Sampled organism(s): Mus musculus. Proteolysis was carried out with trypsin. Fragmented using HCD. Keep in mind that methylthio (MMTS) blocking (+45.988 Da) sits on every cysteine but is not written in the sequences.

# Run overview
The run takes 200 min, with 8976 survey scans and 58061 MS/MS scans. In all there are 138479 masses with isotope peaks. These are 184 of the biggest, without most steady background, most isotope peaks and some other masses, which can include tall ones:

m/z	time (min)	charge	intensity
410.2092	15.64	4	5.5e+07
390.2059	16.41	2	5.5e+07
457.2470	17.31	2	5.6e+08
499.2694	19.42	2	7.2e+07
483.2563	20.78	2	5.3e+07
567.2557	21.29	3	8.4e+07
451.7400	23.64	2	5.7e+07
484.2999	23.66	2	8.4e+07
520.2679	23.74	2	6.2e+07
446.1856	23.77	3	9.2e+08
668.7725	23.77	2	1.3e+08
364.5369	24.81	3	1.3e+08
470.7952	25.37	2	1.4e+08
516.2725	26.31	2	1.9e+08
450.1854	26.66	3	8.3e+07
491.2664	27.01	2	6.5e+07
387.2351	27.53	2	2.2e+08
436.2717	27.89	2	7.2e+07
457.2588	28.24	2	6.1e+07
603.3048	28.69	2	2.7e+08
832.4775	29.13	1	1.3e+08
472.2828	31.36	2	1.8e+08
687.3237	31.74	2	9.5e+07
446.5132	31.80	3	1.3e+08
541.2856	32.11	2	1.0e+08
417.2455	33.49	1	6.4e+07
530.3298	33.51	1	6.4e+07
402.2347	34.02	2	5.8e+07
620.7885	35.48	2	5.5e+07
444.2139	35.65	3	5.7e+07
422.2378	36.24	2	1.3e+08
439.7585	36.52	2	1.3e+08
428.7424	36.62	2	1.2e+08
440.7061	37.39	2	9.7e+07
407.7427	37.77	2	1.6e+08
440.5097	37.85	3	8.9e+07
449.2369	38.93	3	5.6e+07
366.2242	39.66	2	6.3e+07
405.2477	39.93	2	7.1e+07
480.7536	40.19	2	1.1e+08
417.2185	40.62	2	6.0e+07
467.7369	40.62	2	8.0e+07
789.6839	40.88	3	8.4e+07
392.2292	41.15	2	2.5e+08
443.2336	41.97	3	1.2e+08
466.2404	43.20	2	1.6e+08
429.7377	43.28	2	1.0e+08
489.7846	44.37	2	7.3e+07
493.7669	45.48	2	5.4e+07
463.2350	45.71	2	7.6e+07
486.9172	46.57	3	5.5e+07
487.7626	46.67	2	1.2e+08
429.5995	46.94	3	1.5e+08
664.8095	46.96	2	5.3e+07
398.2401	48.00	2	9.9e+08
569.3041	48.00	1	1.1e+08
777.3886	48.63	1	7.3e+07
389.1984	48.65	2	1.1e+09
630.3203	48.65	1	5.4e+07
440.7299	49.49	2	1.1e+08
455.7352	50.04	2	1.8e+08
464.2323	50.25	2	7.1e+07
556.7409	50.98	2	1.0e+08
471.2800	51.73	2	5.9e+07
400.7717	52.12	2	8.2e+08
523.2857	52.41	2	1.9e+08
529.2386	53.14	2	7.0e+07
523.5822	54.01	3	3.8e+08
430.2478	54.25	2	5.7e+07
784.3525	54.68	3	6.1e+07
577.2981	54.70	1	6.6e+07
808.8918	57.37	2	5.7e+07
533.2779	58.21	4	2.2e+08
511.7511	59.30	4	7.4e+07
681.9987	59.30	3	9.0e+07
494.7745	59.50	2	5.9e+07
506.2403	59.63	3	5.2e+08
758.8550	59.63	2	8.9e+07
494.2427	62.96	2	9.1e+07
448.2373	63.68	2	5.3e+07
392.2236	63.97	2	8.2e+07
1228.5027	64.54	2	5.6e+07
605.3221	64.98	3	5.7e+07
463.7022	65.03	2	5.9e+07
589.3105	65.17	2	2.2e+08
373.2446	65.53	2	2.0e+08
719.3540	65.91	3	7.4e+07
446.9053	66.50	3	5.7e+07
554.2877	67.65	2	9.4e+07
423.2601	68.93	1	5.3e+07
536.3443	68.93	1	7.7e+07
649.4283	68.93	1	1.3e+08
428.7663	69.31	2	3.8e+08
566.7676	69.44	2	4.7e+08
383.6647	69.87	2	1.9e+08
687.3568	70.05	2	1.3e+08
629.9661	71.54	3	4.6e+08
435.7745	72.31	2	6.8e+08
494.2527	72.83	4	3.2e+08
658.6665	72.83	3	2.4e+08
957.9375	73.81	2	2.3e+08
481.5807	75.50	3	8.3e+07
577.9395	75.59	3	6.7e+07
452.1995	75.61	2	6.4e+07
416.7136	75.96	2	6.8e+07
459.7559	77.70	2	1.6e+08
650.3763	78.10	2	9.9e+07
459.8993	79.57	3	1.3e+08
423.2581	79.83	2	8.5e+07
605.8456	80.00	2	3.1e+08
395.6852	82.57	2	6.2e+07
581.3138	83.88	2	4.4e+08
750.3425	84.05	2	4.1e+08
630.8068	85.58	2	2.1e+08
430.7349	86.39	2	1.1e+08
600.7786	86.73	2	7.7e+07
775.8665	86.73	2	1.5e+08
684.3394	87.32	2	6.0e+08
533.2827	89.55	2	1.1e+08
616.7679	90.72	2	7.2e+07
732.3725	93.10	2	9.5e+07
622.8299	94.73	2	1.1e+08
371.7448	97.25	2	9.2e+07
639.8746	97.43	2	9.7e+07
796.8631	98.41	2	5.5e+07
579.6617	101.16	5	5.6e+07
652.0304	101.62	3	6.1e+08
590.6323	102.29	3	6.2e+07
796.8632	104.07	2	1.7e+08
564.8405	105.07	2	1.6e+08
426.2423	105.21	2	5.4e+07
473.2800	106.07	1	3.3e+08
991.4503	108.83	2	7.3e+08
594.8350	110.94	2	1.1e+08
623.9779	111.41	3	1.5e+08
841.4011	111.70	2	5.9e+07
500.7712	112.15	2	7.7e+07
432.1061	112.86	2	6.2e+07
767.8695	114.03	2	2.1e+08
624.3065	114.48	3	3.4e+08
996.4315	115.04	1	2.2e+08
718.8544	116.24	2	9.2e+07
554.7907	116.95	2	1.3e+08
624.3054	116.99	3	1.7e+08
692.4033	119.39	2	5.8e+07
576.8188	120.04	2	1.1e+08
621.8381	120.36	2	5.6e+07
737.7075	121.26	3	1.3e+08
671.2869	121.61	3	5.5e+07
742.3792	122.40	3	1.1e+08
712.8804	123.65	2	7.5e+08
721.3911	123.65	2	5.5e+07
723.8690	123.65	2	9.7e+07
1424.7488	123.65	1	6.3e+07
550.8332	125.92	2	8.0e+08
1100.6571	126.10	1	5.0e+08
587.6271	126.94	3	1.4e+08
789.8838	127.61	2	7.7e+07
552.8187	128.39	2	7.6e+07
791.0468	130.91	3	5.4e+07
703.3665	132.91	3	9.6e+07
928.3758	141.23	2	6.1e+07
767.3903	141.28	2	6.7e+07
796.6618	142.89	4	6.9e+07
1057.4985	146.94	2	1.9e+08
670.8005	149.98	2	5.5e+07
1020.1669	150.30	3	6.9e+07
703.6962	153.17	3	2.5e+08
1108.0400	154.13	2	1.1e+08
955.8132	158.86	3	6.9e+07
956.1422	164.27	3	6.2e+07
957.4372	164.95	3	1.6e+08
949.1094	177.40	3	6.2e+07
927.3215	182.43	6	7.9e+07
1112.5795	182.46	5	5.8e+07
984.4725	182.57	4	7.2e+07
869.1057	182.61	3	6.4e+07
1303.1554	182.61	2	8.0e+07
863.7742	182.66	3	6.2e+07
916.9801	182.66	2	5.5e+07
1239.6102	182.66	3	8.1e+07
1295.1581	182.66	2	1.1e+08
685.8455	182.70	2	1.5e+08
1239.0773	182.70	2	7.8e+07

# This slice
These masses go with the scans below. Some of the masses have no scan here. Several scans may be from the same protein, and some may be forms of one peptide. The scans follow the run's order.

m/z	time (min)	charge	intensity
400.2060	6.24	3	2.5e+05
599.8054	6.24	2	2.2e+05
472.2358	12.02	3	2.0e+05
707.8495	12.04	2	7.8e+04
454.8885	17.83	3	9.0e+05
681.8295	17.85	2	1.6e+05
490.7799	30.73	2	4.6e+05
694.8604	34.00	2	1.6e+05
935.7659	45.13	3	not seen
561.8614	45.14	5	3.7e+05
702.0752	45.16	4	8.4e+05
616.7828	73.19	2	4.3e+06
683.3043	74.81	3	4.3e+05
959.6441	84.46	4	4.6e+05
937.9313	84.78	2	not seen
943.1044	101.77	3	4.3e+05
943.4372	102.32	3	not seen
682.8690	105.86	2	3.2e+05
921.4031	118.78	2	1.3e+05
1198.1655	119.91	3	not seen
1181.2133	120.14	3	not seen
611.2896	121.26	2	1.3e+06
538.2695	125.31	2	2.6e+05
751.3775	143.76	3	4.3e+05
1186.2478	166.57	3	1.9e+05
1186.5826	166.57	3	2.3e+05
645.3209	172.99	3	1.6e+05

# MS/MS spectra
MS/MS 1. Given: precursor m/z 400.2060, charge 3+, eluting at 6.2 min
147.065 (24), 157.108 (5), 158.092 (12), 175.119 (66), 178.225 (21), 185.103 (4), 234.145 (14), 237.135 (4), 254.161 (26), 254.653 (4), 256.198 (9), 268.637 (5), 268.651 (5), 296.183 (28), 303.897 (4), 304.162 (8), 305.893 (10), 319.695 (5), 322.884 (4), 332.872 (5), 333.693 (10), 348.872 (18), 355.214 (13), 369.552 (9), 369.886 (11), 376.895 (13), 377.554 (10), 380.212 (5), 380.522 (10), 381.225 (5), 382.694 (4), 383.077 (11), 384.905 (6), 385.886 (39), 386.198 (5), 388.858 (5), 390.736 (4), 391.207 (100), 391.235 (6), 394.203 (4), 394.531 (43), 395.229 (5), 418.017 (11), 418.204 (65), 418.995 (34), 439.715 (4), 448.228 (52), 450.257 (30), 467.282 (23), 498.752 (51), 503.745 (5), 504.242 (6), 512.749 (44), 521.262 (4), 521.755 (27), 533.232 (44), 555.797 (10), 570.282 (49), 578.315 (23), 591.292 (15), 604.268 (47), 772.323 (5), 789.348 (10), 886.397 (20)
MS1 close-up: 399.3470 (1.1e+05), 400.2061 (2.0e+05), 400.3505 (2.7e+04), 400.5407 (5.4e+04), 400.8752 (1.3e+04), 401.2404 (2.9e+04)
Peak annotations:
- 391.207: b_7++
- 175.119: y_1
- 418.204: y_3
- 448.228: b_8++
- 604.268: y_5
- 533.232: y_4
- 512.749: b_9++
- 394.531: p-NH3+++
- 450.257: b_4-NH3
- 296.183: b_2-NH3
- 521.755: y_9++
- 254.161: internal RP
- 578.315: b_5-NH3
- 467.282: b_4
- 886.397: y_8
- 234.145: b_4++
- 158.092: y_1-NH3
- 789.348: y_7
- 333.693: b_6++
- 304.162: y_2
- 504.242: b_9-H2O++ 13C
- 772.323: y_7-NH3
- 503.745: b_9-H2O++
- 157.108: b_2++
- 394.203: p-H2O+++
- 439.715: b_8-NH3++
- 382.694: b_7-NH3++
Sequences that fit:
- RRPGQADNER: 99%

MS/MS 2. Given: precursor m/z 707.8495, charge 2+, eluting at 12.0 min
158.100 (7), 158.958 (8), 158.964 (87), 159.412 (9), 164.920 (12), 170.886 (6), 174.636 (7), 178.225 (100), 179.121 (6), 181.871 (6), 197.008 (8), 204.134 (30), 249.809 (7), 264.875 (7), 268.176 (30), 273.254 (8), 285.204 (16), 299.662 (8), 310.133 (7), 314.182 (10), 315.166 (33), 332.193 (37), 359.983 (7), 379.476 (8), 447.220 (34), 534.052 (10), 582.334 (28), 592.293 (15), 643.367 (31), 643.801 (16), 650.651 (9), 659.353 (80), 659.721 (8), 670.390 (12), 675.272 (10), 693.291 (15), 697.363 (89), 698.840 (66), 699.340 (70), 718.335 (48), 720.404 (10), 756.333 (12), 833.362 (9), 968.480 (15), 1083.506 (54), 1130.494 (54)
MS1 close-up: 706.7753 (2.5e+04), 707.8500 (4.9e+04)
Peak annotations:
- 697.363: b_6
- 699.340: p-NH3++
- 698.840: p-H2O++
- 1130.494: y_11
- 1083.506: b_10
- 718.335: y_7
- 332.193: y_3
- 447.220: y_4
- 315.166: y_3-NH3
- 268.176: b_2-NH3
- 204.134: y_2
- 582.334: b_5
- 285.204: b_2
- 643.801: y_12++
- 968.480: b_9
- 314.182: y_3-H2O
- 833.362: y_8
Sequences that fit:
- KRPAEN[Deamidated]GVDDQGK: 99%

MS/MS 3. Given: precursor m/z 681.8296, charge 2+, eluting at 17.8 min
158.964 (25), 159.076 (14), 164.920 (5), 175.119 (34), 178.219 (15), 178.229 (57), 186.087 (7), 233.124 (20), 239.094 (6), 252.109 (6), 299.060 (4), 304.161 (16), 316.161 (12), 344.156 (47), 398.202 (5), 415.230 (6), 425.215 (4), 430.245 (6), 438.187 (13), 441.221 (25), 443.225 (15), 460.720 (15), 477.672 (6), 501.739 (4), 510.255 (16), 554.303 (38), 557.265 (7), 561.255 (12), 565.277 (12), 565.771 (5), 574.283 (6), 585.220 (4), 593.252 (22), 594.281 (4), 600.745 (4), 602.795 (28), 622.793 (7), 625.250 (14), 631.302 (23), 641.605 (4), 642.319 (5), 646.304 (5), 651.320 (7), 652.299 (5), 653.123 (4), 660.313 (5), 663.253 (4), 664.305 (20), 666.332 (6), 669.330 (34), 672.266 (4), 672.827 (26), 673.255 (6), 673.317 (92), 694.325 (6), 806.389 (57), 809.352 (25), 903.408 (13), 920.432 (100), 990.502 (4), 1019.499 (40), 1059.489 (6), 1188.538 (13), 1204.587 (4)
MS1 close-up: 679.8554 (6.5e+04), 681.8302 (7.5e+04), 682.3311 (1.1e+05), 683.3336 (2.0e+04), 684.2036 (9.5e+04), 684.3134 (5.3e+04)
Peak annotations:
- 920.432: y_7
- 673.317: p-NH3++
- 806.389: y_6
- 344.156: b_4
- 1019.499: y_8
- 554.303: y_4
- 669.330: y_5
- 175.119: y_1
- 602.795: y_10++
- 672.827: p-H2O++
- 441.221: y_3
- 809.352: b_8
- 631.302: y_11++
- 304.161: y_2
- 510.255: y_8++
- 460.720: y_7++
- 443.225: b_5
- 159.076: b_2
- 903.408: y_7-NH3
- 1188.538: b_11
- 565.277: y_9-H2O++
- 316.161: a_4
- 651.320: y_5-H2O
- 557.265: b_6
- 186.087: internal GQ
- 622.793: y_11-NH3++
- 415.230: a_5
- 1059.489: b_10
- 694.325: b_7
- 252.109: internal NH
- 666.332: a_7
- 574.283: y_9++
- 565.771: y_9-NH3++
- 652.299: y_5-NH3
- 594.281: y_10-NH3++
- 425.215: b_5-H2O
- 501.739: y_8-NH3++
- 1204.587: y_10
Sequences that fit:
- TGGQVNHDLHER: 99%

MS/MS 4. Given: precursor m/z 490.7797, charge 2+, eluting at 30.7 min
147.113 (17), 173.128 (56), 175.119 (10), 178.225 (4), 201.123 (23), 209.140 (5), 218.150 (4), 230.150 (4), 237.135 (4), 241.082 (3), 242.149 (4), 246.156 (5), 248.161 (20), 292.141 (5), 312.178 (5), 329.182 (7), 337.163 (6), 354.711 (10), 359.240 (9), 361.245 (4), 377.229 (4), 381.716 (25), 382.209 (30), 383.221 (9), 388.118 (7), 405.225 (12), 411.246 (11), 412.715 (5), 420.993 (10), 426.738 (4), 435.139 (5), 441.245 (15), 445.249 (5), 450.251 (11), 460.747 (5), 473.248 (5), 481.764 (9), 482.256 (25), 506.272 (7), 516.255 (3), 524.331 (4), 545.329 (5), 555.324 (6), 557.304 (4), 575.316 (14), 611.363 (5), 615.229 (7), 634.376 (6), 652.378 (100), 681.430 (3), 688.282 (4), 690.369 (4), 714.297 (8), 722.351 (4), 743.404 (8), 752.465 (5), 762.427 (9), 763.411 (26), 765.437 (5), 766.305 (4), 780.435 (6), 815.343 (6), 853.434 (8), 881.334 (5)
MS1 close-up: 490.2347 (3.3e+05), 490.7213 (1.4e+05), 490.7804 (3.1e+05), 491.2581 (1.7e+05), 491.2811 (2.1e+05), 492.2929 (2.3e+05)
Peak annotations:
- 652.378: y_6
- 173.128: a_2
- 382.209: y_7-NH3++
- 763.411: y_7-NH3
- 381.716: y_7-H2O++
- 201.123: b_2
- 248.161: y_2
- 147.113: y_1
- 405.225: internal PGHL
- 762.427: y_7-H2O
- 506.272: internal PGHLT
- 329.182: b_3
- 780.435: y_7
- 555.324: y_5
- 292.141: internal PGH
- 361.245: y_3
- 230.150: y_2-H2O
- 242.149: internal LQ
Sequences that fit:
- SLQPGHLTK: 99%

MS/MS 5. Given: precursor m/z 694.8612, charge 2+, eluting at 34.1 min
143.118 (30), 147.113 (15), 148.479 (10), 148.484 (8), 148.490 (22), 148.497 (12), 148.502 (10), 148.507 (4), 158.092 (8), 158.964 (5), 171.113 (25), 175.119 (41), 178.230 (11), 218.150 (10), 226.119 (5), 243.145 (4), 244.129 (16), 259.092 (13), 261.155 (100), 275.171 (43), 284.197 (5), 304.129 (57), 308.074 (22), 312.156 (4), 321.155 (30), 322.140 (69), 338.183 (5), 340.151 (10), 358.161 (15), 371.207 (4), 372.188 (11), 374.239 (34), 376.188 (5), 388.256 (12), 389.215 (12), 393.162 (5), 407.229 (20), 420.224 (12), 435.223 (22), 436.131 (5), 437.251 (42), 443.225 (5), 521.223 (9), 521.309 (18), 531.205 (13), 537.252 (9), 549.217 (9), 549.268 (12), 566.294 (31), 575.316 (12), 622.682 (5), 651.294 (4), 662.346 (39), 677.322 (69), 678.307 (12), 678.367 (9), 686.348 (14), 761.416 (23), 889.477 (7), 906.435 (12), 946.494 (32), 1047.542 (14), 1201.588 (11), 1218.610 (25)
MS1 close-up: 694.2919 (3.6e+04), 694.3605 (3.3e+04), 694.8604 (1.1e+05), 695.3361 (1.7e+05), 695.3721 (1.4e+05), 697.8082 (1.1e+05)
Peak annotations:
- 261.155: y_2
- 662.346: y_6
- 946.494: y_9
- 143.118: a_2
- 171.113: b_2
- 1218.610: y_12
- 761.416: y_7
- 244.129: y_2-NH3
- 147.113: y_1
- 1047.542: y_10
- 686.348: p-NH3++
- 575.316: y_5
- 389.215: y_3
- 372.188: y_3-NH3
- 1201.588: y_12-NH3
- 889.477: y_8
- 443.225: b_5
- 243.145: y_2-H2O
- 371.207: y_3-H2O
Sequences that fit:
- AVGNTGQVSSVQNK: 99%

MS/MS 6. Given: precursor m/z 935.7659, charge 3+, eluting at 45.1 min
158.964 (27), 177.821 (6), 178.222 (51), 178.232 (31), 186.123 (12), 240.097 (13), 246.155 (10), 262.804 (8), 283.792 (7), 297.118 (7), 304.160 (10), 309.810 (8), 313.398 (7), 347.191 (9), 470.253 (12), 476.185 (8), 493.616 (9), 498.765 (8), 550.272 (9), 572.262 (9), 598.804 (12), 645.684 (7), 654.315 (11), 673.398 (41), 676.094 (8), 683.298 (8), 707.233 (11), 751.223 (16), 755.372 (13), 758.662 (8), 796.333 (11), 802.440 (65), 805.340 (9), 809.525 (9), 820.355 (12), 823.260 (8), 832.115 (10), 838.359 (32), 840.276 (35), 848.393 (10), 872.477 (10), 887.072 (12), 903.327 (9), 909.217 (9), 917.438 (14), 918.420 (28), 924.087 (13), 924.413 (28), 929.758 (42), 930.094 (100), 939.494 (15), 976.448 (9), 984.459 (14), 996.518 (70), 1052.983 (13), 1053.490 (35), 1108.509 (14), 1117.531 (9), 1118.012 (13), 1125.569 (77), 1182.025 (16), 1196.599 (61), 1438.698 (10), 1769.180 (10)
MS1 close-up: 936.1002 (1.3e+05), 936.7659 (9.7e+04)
Peak annotations:
- 930.094: p-NH3+++
- 1125.569: y_10
- 996.518: y_9
- 802.440: y_7
- 1196.599: y_11
- 929.758: p-H2O+++
- 673.398: y_6
- 838.359: b_7
- 1182.025: y_23++
- 939.494: y_8
- 984.459: y_20++
- 1108.509: y_22-H2O++
- 240.097: b_2-H2O
- 755.372: y_14++
- 1052.983: y_21++
- 470.253: y_8++
- 820.355: b_7-H2O
- 598.804: y_11++
- 186.123: internal GK
- 654.315: y_12-NH3++
- 796.333: b_16-H2O++
- 246.155: y_2
- 1438.698: y_13
- 848.393: y_16++
- 572.262: b_5
- 805.340: b_16++
- 498.765: y_9++
- 683.298: b_6-H2O
- 297.118: b_3-H2O
Sequences that fit:
- EQGKEEHGSGAADANQAEGHESNLIAR: 99%

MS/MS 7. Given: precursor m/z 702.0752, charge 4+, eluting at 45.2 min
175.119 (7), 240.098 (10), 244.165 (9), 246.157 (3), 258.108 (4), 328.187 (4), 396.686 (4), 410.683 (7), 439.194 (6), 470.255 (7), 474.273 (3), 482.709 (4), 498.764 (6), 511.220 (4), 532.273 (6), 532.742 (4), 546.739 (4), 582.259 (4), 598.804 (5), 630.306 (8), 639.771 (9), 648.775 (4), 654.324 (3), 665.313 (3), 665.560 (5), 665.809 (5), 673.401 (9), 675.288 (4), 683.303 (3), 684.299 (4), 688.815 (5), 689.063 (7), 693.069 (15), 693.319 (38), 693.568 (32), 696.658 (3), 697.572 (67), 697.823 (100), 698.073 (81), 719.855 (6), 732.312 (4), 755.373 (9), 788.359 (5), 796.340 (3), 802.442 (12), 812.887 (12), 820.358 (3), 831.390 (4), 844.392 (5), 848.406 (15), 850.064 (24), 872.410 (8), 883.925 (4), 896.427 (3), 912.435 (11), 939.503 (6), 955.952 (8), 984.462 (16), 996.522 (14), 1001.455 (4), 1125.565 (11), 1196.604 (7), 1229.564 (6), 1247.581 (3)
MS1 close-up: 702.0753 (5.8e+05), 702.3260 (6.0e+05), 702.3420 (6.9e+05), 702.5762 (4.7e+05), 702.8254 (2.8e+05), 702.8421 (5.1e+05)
The same neutral mass as scan 6, at another charge and at about the same time. Shared peaks include that scan's y_9, y_9++, y_10, y_11, y_11++, y_14++, y_16++ and y_20++.
Peak annotations:
- 697.823: p-NH3++++
- 698.073: p-NH3++++ 13C
- 697.572: p-H2O++++
- 850.064: y_25+++
- 984.462: y_20++
- 848.406: y_16++
- 996.522: y_9
- 812.887: y_15++
- 802.442: y_7
- 912.435: y_18++
- 1125.565: y_10
- 240.098: b_2-H2O
- 673.401: y_6
- 755.373: y_14++
- 639.771: b_13-H2O++
- 955.952: y_19++
- 410.683: b_7-H2O++
- 1196.604: y_11
- 470.255: y_8++
- 175.119: y_1
- 719.855: y_13++
- 439.194: b_8-H2O++
- 498.764: y_9++
- 939.503: y_8
- 788.359: y_23+++
- 598.804: y_11++
- 732.312: b_15-H2O++
- 883.925: y_17++
- 546.739: b_11-H2O++
- 258.108: b_2
- 482.709: b_9-H2O++
- 648.775: b_13++
- 511.220: b_10-H2O++
- 684.299: b_14++
- 675.288: b_14-H2O++
- 582.259: b_12-H2O++
- 796.340: b_16-H2O++
- 820.358: b_7-H2O
- 654.324: y_12-NH3++
- 246.157: y_2
- 683.303: b_6-H2O
Sequences that fit:
- EQGKEEHGSGAADANQAEGHESNLIAR: 99%
Apparently also in the isolation window: RAGELTEDEVER (2+, m/z 702.34): y_4 532.273, b_8 872.410, b_9 1001.455, b_11 1229.564, y_11 1247.581

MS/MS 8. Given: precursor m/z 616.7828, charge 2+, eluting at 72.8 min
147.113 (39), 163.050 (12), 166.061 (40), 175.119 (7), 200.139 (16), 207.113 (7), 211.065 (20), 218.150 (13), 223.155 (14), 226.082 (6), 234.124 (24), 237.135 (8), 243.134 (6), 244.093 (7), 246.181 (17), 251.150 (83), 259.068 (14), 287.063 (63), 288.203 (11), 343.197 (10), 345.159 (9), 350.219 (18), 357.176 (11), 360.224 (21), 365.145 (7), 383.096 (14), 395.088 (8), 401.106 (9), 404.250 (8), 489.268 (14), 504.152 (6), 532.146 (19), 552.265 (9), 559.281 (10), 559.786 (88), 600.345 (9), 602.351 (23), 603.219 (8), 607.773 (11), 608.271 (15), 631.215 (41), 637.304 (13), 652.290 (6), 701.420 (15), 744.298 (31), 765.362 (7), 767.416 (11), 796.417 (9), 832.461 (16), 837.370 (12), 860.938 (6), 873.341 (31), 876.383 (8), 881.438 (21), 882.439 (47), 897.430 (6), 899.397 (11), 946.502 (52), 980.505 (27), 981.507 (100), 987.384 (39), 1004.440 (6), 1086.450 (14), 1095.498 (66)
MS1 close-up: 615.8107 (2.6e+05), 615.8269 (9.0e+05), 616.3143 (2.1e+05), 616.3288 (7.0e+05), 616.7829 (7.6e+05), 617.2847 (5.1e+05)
Peak annotations:
- 1095.498: y_9
- 287.063: b_2
- 946.502: y_8
- 631.215: b_5
- 987.384: b_8
- 147.113: y_1
- 744.298: b_6
- 873.341: b_7
- 602.351: y_5
- 360.224: y_3
- 532.146: b_4
- 246.181: y_2
- 832.461: y_7
- 701.420: y_6
- 608.271: p-NH3++
- 489.268: y_4
- 259.068: a_2
- 383.096: b_3-H2O
- 1086.450: b_9
- 607.773: p-H2O++
- 357.176: internal LEN
- 343.197: y_3-NH3
- 401.106: b_3
- 345.159: internal NMV
- 395.088: internal CNM
- 603.219: a_5
- 244.093: internal EN
- 243.134: internal LE
- 226.082: internal EN-H2O
- 504.152: a_4
Sequences that fit:
- HCNMVLENVK: 99%

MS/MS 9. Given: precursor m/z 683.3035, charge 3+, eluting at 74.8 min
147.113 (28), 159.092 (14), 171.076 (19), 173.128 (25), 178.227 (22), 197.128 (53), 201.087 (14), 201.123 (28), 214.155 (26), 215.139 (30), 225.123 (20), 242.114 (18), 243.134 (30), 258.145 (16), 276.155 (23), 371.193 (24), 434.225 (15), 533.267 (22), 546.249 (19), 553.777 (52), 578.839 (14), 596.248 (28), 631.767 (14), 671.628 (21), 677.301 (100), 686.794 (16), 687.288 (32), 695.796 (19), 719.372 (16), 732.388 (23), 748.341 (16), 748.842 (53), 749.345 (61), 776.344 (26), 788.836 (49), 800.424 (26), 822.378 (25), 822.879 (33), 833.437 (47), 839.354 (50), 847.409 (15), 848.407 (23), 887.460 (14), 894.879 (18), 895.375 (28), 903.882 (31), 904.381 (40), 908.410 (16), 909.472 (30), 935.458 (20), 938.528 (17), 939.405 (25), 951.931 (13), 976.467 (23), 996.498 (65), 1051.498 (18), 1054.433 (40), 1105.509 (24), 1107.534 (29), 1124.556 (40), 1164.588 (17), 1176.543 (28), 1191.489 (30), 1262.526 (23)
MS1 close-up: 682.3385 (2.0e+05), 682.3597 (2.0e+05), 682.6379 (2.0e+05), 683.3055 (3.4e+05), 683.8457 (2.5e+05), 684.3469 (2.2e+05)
Peak annotations:
- 677.301: p-H2O+++
- 839.354: y_14++
- 788.836: y_13++
- 1054.433: y_9
- 904.381: y_15++ 13C
- 687.288: y_12-NH3++
- 903.882: y_15++
- 1191.489: y_10
- 147.113: y_1
- 596.248: y_10++
- 895.375: y_15-NH3++
- 776.344: y_7
- 214.155: a_2
- 939.405: y_8
- 371.193: b_3
- 976.467: b_8-H2O
- 276.155: y_2
- 1262.526: y_11
- 225.123: b_2-NH3
- 546.249: b_9-H2O++
- 695.796: y_12++
- 894.879: y_15-H2O++
- 258.145: y_2-H2O
- 686.794: y_12-H2O++
- 631.767: y_11++
- 159.092: immonium W
- 201.087: internal AE
Sequences that fit:
- QLETWQAHDYGNAEEEK: 99%
Apparently also in the isolation window: LEQYTNAIEGTK (2+, m/z 683.85): b_2 243.134, y_4 434.225, y_7 732.388, b_6 749.345, y_8 833.437, y_9 996.498, y_10 1124.556

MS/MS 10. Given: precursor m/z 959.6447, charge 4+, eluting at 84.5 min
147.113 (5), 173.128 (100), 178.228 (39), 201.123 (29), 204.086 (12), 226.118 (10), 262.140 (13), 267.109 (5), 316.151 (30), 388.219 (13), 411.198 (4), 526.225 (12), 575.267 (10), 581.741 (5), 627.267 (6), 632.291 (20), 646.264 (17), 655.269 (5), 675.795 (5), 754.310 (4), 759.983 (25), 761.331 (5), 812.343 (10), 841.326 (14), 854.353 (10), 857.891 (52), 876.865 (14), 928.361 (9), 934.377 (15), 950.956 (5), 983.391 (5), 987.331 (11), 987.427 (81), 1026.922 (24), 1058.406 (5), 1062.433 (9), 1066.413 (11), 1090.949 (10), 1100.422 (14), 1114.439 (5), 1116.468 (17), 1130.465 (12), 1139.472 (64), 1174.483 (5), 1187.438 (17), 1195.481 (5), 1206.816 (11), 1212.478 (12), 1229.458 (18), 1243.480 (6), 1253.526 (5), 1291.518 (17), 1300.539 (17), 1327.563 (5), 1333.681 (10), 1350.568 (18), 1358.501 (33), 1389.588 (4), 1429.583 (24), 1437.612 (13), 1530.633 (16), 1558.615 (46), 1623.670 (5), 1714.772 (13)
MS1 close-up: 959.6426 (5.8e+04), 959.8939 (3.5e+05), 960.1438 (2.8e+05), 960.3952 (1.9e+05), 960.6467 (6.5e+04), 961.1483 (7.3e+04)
Peak annotations:
- 173.128: a_2
- 987.427: y_9
- 1139.472: y_22++
- 1558.615: b_13
- 316.151: b_3
- 201.123: b_2
- 759.983: y_22+++
- 1026.922: y_19++
- 1429.583: b_12
- 632.291: y_6
- 1350.568: y_12
- 1300.539: b_11
- 1116.468: y_10
- 1187.438: b_10
- 1530.633: a_13
- 934.377: y_17++
- 876.865: y_16++
- 1437.612: y_13
- 262.140: y_2
- 526.225: internal PGAGQD
- 1212.478: y_33+++
- 1130.465: y_31+++
- 812.343: y_15++
- 1090.949: y_21++
- 575.267: y_5
- 226.118: internal PGA
- 1062.433: y_20++
- 1243.480: b_23++
- 627.267: y_11++
- 147.113: y_1
- 761.331: y_7
- 1253.526: y_11
- 1195.481: y_23-NH3++
- 1058.406: b_9
- 1623.670: y_15
- 267.109: internal HE
- 675.795: y_12++
- 411.198: internal PGAGQ
- 1389.588: y_26++
Sequences that fit:
- TVDMEETDHEIEEPGAGQDEGESPHEPEEGPSEDK: 99%

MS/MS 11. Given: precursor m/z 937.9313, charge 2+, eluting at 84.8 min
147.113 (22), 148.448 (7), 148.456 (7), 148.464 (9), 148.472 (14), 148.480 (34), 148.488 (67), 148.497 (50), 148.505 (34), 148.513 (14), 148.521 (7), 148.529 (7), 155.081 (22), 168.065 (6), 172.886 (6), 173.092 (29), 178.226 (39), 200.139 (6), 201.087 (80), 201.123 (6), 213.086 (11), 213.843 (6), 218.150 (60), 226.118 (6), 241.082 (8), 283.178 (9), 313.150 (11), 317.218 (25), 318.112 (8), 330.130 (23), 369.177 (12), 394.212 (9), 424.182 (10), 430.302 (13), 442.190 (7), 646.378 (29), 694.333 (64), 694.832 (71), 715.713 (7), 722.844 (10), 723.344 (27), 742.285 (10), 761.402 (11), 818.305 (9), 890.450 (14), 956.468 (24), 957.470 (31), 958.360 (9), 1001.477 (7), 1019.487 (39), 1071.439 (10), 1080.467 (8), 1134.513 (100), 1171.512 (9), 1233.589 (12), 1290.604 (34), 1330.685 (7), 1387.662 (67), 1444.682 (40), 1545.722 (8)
Peak annotations:
- 1134.513: y_10
- 201.087: b_2
- 694.832: y_13++ 13C
- 1387.662: y_13
- 694.333: y_13++
- 218.150: y_2
- 1444.682: y_14
- 1019.487: y_9
- 1290.604: y_12
- 173.092: a_2
- 646.378: y_6
- 317.218: y_3
- 330.130: b_3
- 147.113: y_1
- 155.081: internal GP
- 890.450: y_8
- 430.302: y_4
- 1233.589: y_11
- 369.177: internal PGVD
- 761.402: y_7
- 313.150: internal TGPG
- 722.844: y_14++
- 1545.722: y_15
- 1001.477: y_9-H2O
- 201.123: y_2-NH3
- 200.139: y_2-H2O
Sequences that fit:
- AEETGPGVDEEDSELVAK: 99%

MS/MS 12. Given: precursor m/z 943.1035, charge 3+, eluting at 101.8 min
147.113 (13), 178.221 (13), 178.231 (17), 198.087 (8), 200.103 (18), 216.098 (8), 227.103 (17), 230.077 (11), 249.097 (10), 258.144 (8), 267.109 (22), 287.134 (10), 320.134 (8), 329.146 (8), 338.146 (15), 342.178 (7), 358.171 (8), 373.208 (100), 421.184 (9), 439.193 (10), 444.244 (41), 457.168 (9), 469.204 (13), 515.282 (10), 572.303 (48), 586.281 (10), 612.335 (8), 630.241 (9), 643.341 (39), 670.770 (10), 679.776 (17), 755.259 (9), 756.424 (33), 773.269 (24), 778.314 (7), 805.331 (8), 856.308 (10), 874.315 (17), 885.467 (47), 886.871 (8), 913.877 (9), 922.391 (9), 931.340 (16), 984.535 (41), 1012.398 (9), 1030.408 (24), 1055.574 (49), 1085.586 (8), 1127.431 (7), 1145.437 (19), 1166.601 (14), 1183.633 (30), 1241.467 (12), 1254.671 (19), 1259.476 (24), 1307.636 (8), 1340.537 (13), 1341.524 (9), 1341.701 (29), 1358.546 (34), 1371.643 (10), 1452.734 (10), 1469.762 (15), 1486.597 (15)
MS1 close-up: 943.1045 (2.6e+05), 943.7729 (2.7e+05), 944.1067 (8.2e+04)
Peak annotations:
- 373.208: y_3
- 1055.574: y_11
- 572.303: y_6
- 885.467: y_9
- 444.244: y_4
- 984.535: y_10
- 643.341: y_7
- 1358.546: b_13
- 756.424: y_8
- 1183.633: y_12
- 1341.701: y_14
- 773.269: b_7
- 1259.476: b_12
- 1030.408: b_10
- 267.109: b_2
- 1254.671: y_13
- 1145.437: b_11
- 200.103: internal AQ
- 874.315: b_8
- 227.103: internal PE
- 679.776: b_13++
- 931.340: b_9
- 1469.762: y_15
- 1486.597: b_14
- 338.146: b_3
- 1166.601: y_12-NH3
- 147.113: y_1
- 1340.537: b_13-H2O
- 1241.467: b_12-H2O
- 230.077: internal DN
- 1452.734: y_15-NH3
- 856.308: b_8-H2O
- 439.193: b_4
- 670.770: b_13-H2O++
- 515.282: y_5
- 249.097: b_2-H2O
- 287.134: internal GQT
- 1341.524: b_13-NH3
- 755.259: b_7-H2O
- 1012.398: b_10-H2O
- 913.877: b_18-NH3++
- 457.168: b_9-H2O++
- 630.241: b_12++
- 922.391: b_18++
- 421.184: b_4-H2O
- 258.144: y_5++
- 198.087: internal QS-H2O
- 329.146: internal VDN
- 358.171: internal SAQA
- 320.134: b_3-H2O
- 216.098: internal QS
- 886.871: b_17++
- 778.314: b_15-H2O++
- 1127.431: b_11-H2O
- 342.178: internal NVQ
Sequences that fit:
- EHATCGQTGVDNVQSAQAVELAGAAPEK: 99%

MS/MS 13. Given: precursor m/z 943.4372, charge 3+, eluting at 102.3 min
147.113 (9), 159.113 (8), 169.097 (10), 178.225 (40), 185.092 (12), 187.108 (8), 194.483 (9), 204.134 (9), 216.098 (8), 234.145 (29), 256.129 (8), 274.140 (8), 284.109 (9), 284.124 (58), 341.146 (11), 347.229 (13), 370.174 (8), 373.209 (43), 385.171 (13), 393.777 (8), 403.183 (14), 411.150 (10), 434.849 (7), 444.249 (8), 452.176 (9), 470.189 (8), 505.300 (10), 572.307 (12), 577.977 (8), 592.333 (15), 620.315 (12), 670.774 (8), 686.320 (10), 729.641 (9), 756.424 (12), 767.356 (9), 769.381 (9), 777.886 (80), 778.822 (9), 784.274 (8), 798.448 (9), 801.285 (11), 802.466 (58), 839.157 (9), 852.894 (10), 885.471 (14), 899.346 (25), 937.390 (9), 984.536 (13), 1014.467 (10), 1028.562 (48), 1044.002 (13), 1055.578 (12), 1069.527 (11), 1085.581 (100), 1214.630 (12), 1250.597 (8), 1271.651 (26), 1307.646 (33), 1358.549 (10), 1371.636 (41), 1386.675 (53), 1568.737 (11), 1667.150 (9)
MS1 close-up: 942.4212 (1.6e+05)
Peak annotations:
- 373.209: y_3
- 885.471: y_9
- 984.536: y_10
- 1055.578: y_11
- 756.424: y_8
- 572.307: y_6
- 1358.549: b_13
- 147.113: y_1
- 778.822: b_15-NH3++
- 670.774: b_13-H2O++
- 444.249: y_4
- 187.108: y_3++
Sequences that fit:
- EHATCGQTGVDNVQSAQAVELAGAAPEK selected as M+1: 90%

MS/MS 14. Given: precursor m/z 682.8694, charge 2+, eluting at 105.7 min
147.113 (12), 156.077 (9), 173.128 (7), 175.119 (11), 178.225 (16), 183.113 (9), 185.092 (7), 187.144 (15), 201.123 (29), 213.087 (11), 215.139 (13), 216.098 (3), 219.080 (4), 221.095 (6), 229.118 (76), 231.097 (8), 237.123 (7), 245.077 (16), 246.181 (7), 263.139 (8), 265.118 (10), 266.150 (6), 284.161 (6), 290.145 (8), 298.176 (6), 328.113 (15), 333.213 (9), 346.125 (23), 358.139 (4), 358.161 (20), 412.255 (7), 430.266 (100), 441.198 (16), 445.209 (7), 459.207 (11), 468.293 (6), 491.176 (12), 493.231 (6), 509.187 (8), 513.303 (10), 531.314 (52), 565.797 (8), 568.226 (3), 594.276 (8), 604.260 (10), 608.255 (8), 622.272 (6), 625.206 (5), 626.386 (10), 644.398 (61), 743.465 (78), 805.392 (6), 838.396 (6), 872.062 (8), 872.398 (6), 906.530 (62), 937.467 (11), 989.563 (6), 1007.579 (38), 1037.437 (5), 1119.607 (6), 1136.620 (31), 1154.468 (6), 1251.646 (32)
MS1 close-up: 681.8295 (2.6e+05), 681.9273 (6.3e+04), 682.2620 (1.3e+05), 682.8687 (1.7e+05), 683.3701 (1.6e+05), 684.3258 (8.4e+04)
Peak annotations:
- 430.266: y_4
- 743.465: y_7
- 229.118: b_2
- 906.530: y_8
- 644.398: y_6
- 531.314: y_5
- 1007.579: y_9
- 1251.646: y_11
- 1136.620: y_10
- 201.123: a_2
- 346.125: internal DET
- 358.161: b_3
- 245.077: internal DE
- 441.198: b_4-H2O
- 187.144: internal LT-CO
- 328.113: internal DET-H2O
- 215.139: internal LT
- 147.113: y_1
- 213.087: internal ET-H2O
- 459.207: b_4
- 604.260: b_5-H2O
- 626.386: y_6-H2O
- 513.303: y_5-H2O
- 265.118: internal TY
- 333.213: y_3
- 509.187: internal DETY
- 594.276: a_5
- 231.097: internal ET
- 263.139: internal YV
- 412.255: y_4-H2O
- 185.092: internal PS
- 237.123: internal TY-CO
- 246.181: y_2
- 284.161: internal PSV
- 266.150: internal PSV-H2O
- 622.272: b_5
- 493.231: internal ETYV
- 989.563: y_9-H2O
Sequences that fit:
- IDETYVLTPSVK: 99%

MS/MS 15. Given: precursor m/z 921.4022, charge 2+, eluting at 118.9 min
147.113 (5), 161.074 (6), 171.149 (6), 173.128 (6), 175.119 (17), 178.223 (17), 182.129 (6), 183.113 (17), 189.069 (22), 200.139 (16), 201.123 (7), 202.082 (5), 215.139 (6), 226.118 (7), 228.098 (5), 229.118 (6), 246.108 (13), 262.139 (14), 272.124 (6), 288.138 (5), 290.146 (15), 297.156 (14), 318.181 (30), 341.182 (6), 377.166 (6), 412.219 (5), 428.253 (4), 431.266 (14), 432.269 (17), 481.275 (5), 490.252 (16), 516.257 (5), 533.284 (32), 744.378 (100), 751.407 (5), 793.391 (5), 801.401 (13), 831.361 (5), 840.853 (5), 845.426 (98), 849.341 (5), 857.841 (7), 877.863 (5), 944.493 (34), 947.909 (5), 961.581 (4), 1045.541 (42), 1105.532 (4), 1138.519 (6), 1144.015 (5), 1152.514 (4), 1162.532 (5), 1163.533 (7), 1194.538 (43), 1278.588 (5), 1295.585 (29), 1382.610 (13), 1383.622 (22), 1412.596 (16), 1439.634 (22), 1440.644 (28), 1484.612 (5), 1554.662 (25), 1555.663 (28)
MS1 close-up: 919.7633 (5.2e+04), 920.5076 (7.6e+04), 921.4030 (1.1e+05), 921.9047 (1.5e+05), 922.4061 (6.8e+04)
Peak annotations:
- 744.378: y_6
- 845.426: y_7
- 1194.538: y_10
- 1045.541: y_9
- 944.493: y_8
- 533.284: y_4
- 1295.585: y_11
- 1555.663: y_14 13C
- 1440.644: y_13 13C
- 1554.662: y_14
- 1439.634: y_13
- 1383.622: y_12 13C
- 189.069: b_2
- 175.119: y_1
- 183.113: internal TV-H2O
- 1382.610: y_12
- 246.108: internal GST
- 201.123: internal TV
- 161.074: a_2
- 272.124: internal VDG
- 173.128: internal TV-CO
- 516.257: y_4-NH3
- 288.138: b_3
- 228.098: internal GST-H2O
- 412.219: internal VTPN
Sequences that fit:
- GMVDGSTCTVTPNPNFR: 99%

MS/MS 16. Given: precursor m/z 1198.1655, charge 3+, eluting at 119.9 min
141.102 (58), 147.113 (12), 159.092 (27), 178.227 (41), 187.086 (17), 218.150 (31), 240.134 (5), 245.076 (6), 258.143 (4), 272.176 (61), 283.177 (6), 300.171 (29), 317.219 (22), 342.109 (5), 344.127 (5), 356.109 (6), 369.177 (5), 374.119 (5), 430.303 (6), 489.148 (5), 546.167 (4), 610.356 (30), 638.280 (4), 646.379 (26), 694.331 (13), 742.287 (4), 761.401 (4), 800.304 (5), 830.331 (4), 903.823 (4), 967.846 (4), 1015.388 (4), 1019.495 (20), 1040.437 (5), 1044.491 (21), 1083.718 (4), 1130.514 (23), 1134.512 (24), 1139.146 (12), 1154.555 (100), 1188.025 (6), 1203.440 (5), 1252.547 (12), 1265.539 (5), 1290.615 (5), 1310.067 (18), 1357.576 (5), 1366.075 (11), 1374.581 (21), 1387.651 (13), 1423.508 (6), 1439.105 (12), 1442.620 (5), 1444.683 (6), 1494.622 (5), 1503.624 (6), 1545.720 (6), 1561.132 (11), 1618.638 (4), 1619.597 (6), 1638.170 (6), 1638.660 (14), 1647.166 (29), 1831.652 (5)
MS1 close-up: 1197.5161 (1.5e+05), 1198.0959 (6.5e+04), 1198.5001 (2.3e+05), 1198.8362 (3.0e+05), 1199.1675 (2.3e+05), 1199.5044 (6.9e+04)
Compared with scan 11, this peptide measures about 1717.63 Da heavier. Shared peaks include that scan's y_7, y_9, y_10, y_12, y_13, y_13++, y_14 and y_15.
Peak annotations:
- 272.176: a_2
- 218.150: y_2
- 1647.166: y_31++
- 300.171: b_2
- 159.092: immonium W
- 646.379: y_6
- 1134.512: y_10
- 1130.514: y_22++
- 317.219: y_3
- 1044.491: y_20++
- 1374.581: y_26++
- 1019.495: y_9
- 1310.067: y_25++
- 1638.660: b_30++
- 1387.651: y_13
- 694.331: y_13++
- 147.113: y_1
- 1252.547: y_24++
- 1439.105: y_27++
- 1366.075: y_26-NH3++
- 1561.132: y_29++
- 430.303: y_4
- 1188.025: y_23++
- 356.109: internal DEE-H2O
- 1638.170: y_31-H2O++
- 1545.720: y_15
- 245.076: internal DE
- 1444.683: y_14
- 1503.624: y_28++
- 1290.615: y_12
- 374.119: internal DEE
- 369.177: internal PGVD
- 1494.622: y_28-H2O++
- 489.148: internal DDEE
- 761.401: y_7
- 1618.638: y_30++
- 1015.388: b_18-H2O++
Sequences that fit:
- LWGDDEEEDEDGDGRAEETGPGVDEEDSELVAK: 99%

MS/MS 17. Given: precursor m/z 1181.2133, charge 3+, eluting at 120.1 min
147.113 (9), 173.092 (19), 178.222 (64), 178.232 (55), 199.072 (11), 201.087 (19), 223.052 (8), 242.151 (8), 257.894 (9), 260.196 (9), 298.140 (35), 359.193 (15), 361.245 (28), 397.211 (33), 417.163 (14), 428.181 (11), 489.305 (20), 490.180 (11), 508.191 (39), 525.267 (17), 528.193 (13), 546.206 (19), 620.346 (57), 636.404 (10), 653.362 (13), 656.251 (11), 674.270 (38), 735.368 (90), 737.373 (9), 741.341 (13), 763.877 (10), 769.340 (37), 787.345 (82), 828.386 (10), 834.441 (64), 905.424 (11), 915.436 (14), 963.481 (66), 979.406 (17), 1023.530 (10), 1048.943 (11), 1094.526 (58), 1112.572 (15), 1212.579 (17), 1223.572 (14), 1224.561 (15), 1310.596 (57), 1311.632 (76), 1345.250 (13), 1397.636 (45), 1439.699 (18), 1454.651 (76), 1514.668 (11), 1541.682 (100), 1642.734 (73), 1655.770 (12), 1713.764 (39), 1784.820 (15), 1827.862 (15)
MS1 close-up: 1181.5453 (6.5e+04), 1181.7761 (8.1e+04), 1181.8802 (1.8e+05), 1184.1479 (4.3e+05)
Peak annotations:
- 1541.682: y_14
- 735.368: y_6
- 787.345: b_7
- 1311.632: b_12
- 1454.651: y_13
- 1642.734: y_15
- 963.481: y_8
- 834.441: y_7
- 1094.526: y_9
- 620.346: y_5
- 1310.596: y_11
- 1397.636: y_12
- 1713.764: y_16
- 674.270: b_6
- 769.340: b_7-H2O
- 298.140: internal PEA
- 397.211: internal PEAV
- 361.245: y_3
- 489.305: y_4
- 201.087: b_2
- 546.206: b_5
- 173.092: a_2
- 1439.699: b_13
- 525.267: internal PEAVQ
- 1212.579: b_11
- 1784.820: y_17
- 1827.862: b_17
- 915.436: b_8
- 417.163: b_4
- 1223.572: y_10
- 528.193: b_5-H2O
- 1655.770: b_15
- 905.424: b_17-H2O++
- 656.251: b_6-H2O
- 763.877: b_14++
- 828.386: b_15++
- 147.113: y_1
- 260.196: y_2
- 242.151: internal QL
Sequences that fit:
- AEDTEQLKPEAVQSETAATSGSSEMEVDMQTLK selected as M+1: 99%

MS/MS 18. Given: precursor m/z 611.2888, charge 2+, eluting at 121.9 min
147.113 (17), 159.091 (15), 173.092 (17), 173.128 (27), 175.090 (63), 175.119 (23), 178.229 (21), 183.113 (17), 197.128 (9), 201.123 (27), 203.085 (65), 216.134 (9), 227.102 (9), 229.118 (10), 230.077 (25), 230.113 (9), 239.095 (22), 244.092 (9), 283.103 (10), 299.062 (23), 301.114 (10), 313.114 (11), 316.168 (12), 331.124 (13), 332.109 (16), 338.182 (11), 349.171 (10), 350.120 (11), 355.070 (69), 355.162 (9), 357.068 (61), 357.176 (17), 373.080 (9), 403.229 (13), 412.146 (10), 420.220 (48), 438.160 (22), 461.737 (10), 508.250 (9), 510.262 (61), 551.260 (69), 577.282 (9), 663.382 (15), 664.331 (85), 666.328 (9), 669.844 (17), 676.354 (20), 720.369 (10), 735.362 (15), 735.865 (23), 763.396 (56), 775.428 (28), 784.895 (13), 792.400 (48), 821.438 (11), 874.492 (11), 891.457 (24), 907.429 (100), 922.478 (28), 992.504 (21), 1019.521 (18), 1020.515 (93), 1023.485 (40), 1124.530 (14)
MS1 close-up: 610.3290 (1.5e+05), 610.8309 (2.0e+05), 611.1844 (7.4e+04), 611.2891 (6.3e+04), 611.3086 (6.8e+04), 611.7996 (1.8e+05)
Peak annotations:
- 664.331: y_5
- 763.396: y_6
- 230.077: b_2
- 891.457: y_7
- 175.119: y_1
- 438.160: y_3
- 992.504: y_8
- 331.124: b_3
- 313.114: b_3-H2O
Sequences that fit:
- NN[Deamidated]TQVLINCR: 75%
- N[Deamidated]NTQVLINCR: 20%

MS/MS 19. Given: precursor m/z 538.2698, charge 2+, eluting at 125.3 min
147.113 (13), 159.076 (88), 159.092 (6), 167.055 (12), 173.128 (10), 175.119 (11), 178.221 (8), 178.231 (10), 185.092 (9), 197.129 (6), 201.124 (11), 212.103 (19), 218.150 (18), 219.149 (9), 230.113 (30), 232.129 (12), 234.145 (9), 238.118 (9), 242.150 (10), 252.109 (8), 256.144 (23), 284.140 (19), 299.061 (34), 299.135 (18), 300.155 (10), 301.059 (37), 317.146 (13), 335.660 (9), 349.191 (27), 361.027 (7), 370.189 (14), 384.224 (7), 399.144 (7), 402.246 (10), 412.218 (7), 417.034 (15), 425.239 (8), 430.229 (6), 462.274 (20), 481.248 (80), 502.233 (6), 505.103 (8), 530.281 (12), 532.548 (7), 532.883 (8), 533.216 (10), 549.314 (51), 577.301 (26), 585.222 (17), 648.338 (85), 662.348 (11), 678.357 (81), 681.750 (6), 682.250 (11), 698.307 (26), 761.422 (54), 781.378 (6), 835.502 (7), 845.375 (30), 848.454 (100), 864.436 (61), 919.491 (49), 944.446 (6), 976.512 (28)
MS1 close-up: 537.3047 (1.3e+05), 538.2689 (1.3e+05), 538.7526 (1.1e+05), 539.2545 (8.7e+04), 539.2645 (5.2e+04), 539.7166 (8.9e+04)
Peak annotations:
- 678.357: y_5
- 481.248: y_7++
- 864.436: y_6
- 549.314: y_4
- 212.103: b_3
- 175.119: y_1
- 402.246: y_3
- 159.092: immonium W
Sequences that fit:
- GGPWEFNLR: 99%

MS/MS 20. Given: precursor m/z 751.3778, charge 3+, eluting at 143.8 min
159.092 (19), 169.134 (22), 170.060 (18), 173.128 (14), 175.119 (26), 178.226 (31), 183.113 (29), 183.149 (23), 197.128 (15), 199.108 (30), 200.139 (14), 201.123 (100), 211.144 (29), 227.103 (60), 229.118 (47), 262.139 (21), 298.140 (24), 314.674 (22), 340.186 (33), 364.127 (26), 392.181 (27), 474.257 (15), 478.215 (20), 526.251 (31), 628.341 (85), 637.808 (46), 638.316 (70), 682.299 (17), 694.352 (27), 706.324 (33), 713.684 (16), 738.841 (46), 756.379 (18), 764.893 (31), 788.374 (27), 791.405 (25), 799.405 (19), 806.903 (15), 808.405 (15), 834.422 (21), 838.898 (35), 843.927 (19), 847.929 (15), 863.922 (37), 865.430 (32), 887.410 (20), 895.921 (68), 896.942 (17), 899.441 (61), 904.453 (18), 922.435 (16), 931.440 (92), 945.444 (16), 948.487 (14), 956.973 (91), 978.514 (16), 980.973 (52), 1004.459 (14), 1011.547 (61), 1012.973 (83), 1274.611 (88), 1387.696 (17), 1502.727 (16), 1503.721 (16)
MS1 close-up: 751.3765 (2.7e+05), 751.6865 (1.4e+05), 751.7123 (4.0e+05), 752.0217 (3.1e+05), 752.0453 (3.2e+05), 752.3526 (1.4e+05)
Peak annotations:
- 956.973: y_17++
- 1274.611: y_11
- 1012.973: y_18-NH3++
- 638.316: y_17+++
- 899.441: y_16-H2O++
- 637.808: y_11++
- 706.324: y_6
- 340.186: b_3
- 865.430: b_8
- 526.251: internal PEALD
- 764.893: b_14-H2O++
- 211.144: b_2
- 694.352: y_12++
- 298.140: internal PEA
- 183.149: a_2
- 834.422: y_7
- 262.139: y_2
- 478.215: y_4
- 843.927: y_15++
- 799.405: y_14-H2O++
- 1387.696: y_12
- 713.684: y_19+++
- 1503.721: y_13 13C
- 978.514: b_9
- 1502.727: y_13
- 474.257: y_8++
- 808.405: y_14++
Sequences that fit:
- LPEPEALDLPDDLKLDSEDK: 99%

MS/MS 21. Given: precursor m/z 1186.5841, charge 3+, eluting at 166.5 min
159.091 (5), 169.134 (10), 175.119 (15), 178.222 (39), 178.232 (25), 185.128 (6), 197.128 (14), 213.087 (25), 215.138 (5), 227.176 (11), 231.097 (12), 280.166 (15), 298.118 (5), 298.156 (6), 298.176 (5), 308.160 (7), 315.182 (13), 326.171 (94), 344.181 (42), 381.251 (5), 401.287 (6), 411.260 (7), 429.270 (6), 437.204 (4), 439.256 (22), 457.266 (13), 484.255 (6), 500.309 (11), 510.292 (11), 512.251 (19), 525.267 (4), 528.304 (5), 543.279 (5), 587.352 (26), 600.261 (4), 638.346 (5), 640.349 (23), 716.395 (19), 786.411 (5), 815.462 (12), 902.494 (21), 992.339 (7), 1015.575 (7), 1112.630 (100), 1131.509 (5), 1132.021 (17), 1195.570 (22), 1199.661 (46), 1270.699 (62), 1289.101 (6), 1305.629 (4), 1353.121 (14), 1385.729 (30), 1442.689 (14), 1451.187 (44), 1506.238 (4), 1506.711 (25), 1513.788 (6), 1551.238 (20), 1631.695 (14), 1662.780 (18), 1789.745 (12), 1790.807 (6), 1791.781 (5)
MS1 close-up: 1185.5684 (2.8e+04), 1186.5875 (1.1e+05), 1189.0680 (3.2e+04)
Peak annotations:
- 1112.630: y_10
- 326.171: b_3-H2O
- 1270.699: y_12
- 1199.661: y_11
- 1451.187: y_26++
- 344.181: b_3
- 1385.729: y_13
- 587.352: y_5
- 213.087: b_2-H2O
- 1506.711: y_27-NH3++
- 640.349: internal PVEWK
- 1195.570: y_22++
- 439.256: b_4-H2O
- 902.494: y_8
- 512.251: internal PVEW
- 716.395: y_6
- 1662.780: y_15
- 280.166: internal SPL-H2O
- 175.119: y_1
- 1442.689: y_26-NH3++
- 1353.121: y_24++
- 197.128: internal PV
- 457.266: b_4
- 315.182: internal WK
- 815.462: y_7
- 231.097: b_2
- 500.309: a_5
- 510.292: b_5-H2O
- 227.176: internal LL
- 169.134: internal PV-CO
- 1015.575: y_9
- 429.270: a_4
- 401.287: y_3
- 1513.788: y_14
- 185.128: internal LA
- 159.091: immonium W
- 528.304: b_5
- 298.176: internal SPL
- 638.346: b_6-H2O
- 215.138: internal TL
- 600.261: internal PSGTEQ
Sequences that fit:
- ETLLAQPVEWKPSGTEQCQDASPLSVEGELLR selected as M+1: 99%

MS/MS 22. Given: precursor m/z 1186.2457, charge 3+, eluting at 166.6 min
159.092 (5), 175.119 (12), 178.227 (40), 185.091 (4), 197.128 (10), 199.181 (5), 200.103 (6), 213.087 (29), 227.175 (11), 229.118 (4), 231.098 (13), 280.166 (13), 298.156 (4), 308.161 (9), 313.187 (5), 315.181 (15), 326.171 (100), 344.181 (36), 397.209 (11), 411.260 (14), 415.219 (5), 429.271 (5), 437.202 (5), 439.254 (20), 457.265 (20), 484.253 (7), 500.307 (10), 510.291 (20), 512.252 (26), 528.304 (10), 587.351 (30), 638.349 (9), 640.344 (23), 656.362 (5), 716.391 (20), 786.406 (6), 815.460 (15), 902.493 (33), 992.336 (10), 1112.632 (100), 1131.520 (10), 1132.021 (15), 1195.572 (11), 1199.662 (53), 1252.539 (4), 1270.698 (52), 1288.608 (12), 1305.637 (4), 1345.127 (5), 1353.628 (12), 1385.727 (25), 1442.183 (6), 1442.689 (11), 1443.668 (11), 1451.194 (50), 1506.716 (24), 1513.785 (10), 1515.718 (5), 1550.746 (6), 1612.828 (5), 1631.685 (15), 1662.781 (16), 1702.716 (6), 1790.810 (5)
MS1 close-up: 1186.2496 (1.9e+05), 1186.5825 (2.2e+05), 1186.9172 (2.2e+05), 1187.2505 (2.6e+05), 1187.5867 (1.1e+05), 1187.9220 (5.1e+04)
Peak annotations:
- 326.171: b_3-H2O
- 1112.632: y_10
- 1199.662: y_11
- 1270.698: y_12
- 1451.194: y_26++
- 344.181: b_3
- 902.493: y_8
- 587.351: y_5
- 213.087: b_2-H2O
- 512.252: internal PVEW
- 1385.727: y_13
- 1506.716: y_27-NH3++
- 640.344: internal PVEWK
- 457.265: b_4
- 510.291: b_5-H2O
- 439.254: b_4-H2O
- 716.391: y_6
- 1662.781: y_15
- 1132.021: y_21++ 13C
- 315.181: internal WK
- 815.460: y_7
- 231.098: b_2
- 175.119: y_1
- 1288.608: y_23++
- 1195.572: y_22++
- 227.175: internal LL
- 1442.689: y_26-NH3++
- 197.128: internal PV
- 1513.785: y_14
- 528.304: b_5
- 1131.520: y_21++
- 500.307: a_5
- 638.349: b_6-H2O
- 200.103: internal AQ
- 1442.183: y_26-H2O++
- 1550.746: y_28++
- 313.187: internal LAQ
- 159.092: immonium W
- 199.181: internal LL-CO
- 656.362: b_6
- 429.271: a_4
- 229.118: internal VE
- 185.091: internal PS
Sequences that fit:
- ETLLAQPVEWKPSGTEQCQDASPLSVEGELLR: 99%

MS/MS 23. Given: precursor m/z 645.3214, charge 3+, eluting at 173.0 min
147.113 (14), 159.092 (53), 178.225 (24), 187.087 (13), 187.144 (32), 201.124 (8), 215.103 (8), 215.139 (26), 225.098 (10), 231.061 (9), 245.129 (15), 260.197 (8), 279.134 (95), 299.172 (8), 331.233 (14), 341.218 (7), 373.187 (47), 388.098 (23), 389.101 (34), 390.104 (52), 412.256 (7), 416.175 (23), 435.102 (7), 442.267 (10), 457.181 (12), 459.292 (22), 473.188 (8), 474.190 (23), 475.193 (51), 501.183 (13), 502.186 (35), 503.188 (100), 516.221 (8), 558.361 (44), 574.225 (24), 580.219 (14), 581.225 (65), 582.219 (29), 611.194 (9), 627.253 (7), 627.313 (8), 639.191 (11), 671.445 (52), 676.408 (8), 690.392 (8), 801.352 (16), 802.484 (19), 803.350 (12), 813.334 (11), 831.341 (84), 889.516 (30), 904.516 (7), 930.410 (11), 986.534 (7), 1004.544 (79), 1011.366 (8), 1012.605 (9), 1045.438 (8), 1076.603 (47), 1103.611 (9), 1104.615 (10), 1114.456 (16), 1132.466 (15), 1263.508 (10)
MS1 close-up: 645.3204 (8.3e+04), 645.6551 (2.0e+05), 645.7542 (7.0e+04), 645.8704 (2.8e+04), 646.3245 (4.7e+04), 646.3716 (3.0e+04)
Peak annotations:
- 831.341: b_7
- 1004.544: y_9
- 159.092: immonium W
- 671.445: y_6
- 558.361: y_5
- 889.516: y_8
- 416.175: b_7++
- 459.292: y_4
- 802.484: y_7
- 1114.456: b_10-H2O
- 1132.466: b_10
- 147.113: y_1
- 331.233: y_3
- 803.350: a_7
- 930.410: b_8
- 813.334: b_7-H2O
- 1263.508: b_11
- 1104.615: y_10 13C
- 442.267: y_4-NH3
- 225.098: b_2
- 1103.611: y_10
- 1045.438: b_9
- 260.197: y_2
- 299.172: internal VQA
- 516.221: b_5
- 341.218: internal LVQ
- 627.253: b_6-H2O
- 986.534: y_9-H2O
- 412.256: internal LVQA
Sequences that fit:
- SHGSFEWVDSMLVQALK: 99%

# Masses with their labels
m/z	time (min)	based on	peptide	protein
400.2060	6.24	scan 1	RRPGQADNER	Mdn1
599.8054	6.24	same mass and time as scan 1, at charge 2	RRPGQADNER	Mdn1
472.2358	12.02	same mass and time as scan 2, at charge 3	KRPAEN[Deamidated]GVDDQGK	Rpf2
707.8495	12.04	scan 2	KRPAEN[Deamidated]GVDDQGK	Rpf2
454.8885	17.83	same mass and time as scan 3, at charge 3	TGGQVNHDLHER	Mdn1
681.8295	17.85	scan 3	TGGQVNHDLHER	Mdn1
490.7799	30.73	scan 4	SLQPGHLTK	Mdn1
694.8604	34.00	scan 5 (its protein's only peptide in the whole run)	AVGNTGQVSSVQNK	Znf518b (rests on one peptide)
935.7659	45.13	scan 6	EQGKEEHGSGAADANQAEGHESNLIAR	Mdn1
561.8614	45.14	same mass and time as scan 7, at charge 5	EQGKEEHGSGAADANQAEGHESNLIAR	Mdn1
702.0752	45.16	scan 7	EQGKEEHGSGAADANQAEGHESNLIAR	Mdn1
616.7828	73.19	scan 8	HCNMVLENVK	Snrpd2
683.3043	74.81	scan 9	QLETWQAHDYGNAEEEK	Mdn1
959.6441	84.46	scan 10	TVDMEETDHEIEEPGAGQDEGESPHEPEEGPSEDK	Mdn1
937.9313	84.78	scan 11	AEETGPGVDEEDSELVAK	Mdn1
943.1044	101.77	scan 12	EHATCGQTGVDNVQSAQAVELAGAAPEK	Mdn1
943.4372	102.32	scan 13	EHATCGQTGVDNVQSAQAVELAGAAPEK selected as M+1	Mdn1
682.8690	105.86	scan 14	IDETYVLTPSVK	Mdn1
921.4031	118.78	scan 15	GMVDGSTCTVTPNPNFR	Mdn1
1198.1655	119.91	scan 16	LWGDDEEEDEDGDGRAEETGPGVDEEDSELVAK	Mdn1
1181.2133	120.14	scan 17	AEDTEQLKPEAVQSETAATSGSSEMEVDMQTLK selected as M+1	Mdn1
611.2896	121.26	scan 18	NN[Deamidated]TQVLINCR (site uncertain)	Snrpd2
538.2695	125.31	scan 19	GGPWEFNLR	Mdn1
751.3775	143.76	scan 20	LPEPEALDLPDDLKLDSEDK	Mdn1
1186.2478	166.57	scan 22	ETLLAQPVEWKPSGTEQCQDASPLSVEGELLR	Mdn1
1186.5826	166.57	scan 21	ETLLAQPVEWKPSGTEQCQDASPLSVEGELLR selected as M+1	Mdn1
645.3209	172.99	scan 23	SHGSFEWVDSMLVQALK	Mdn1

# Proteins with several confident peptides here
- Scans 1, 3, 4, 6, 7, 9, 10, 11, 12, 13, 14, 15, 16, 17, 19, 20, 21, 22 and 23: 16 peptides of Midasin (Mdn1, A2ANY6). These scans cover residues 82-93, 1048-1059, 1936-1944, 2213-2229, 2266-2282, 4015-4046, 4544-4552, 4773-4805, 4863-4882, 4905-4939, 5026-5080, 5096-5105, 5194-5226 and 5284-5300 of its 5589 residues.
- Scans 8 and 18: 2 peptides of Small nuclear ribonucleoprotein Sm D2 (Snrpd2, P62317). These scans cover residues 38-47 and 62-71 of its 118 residues.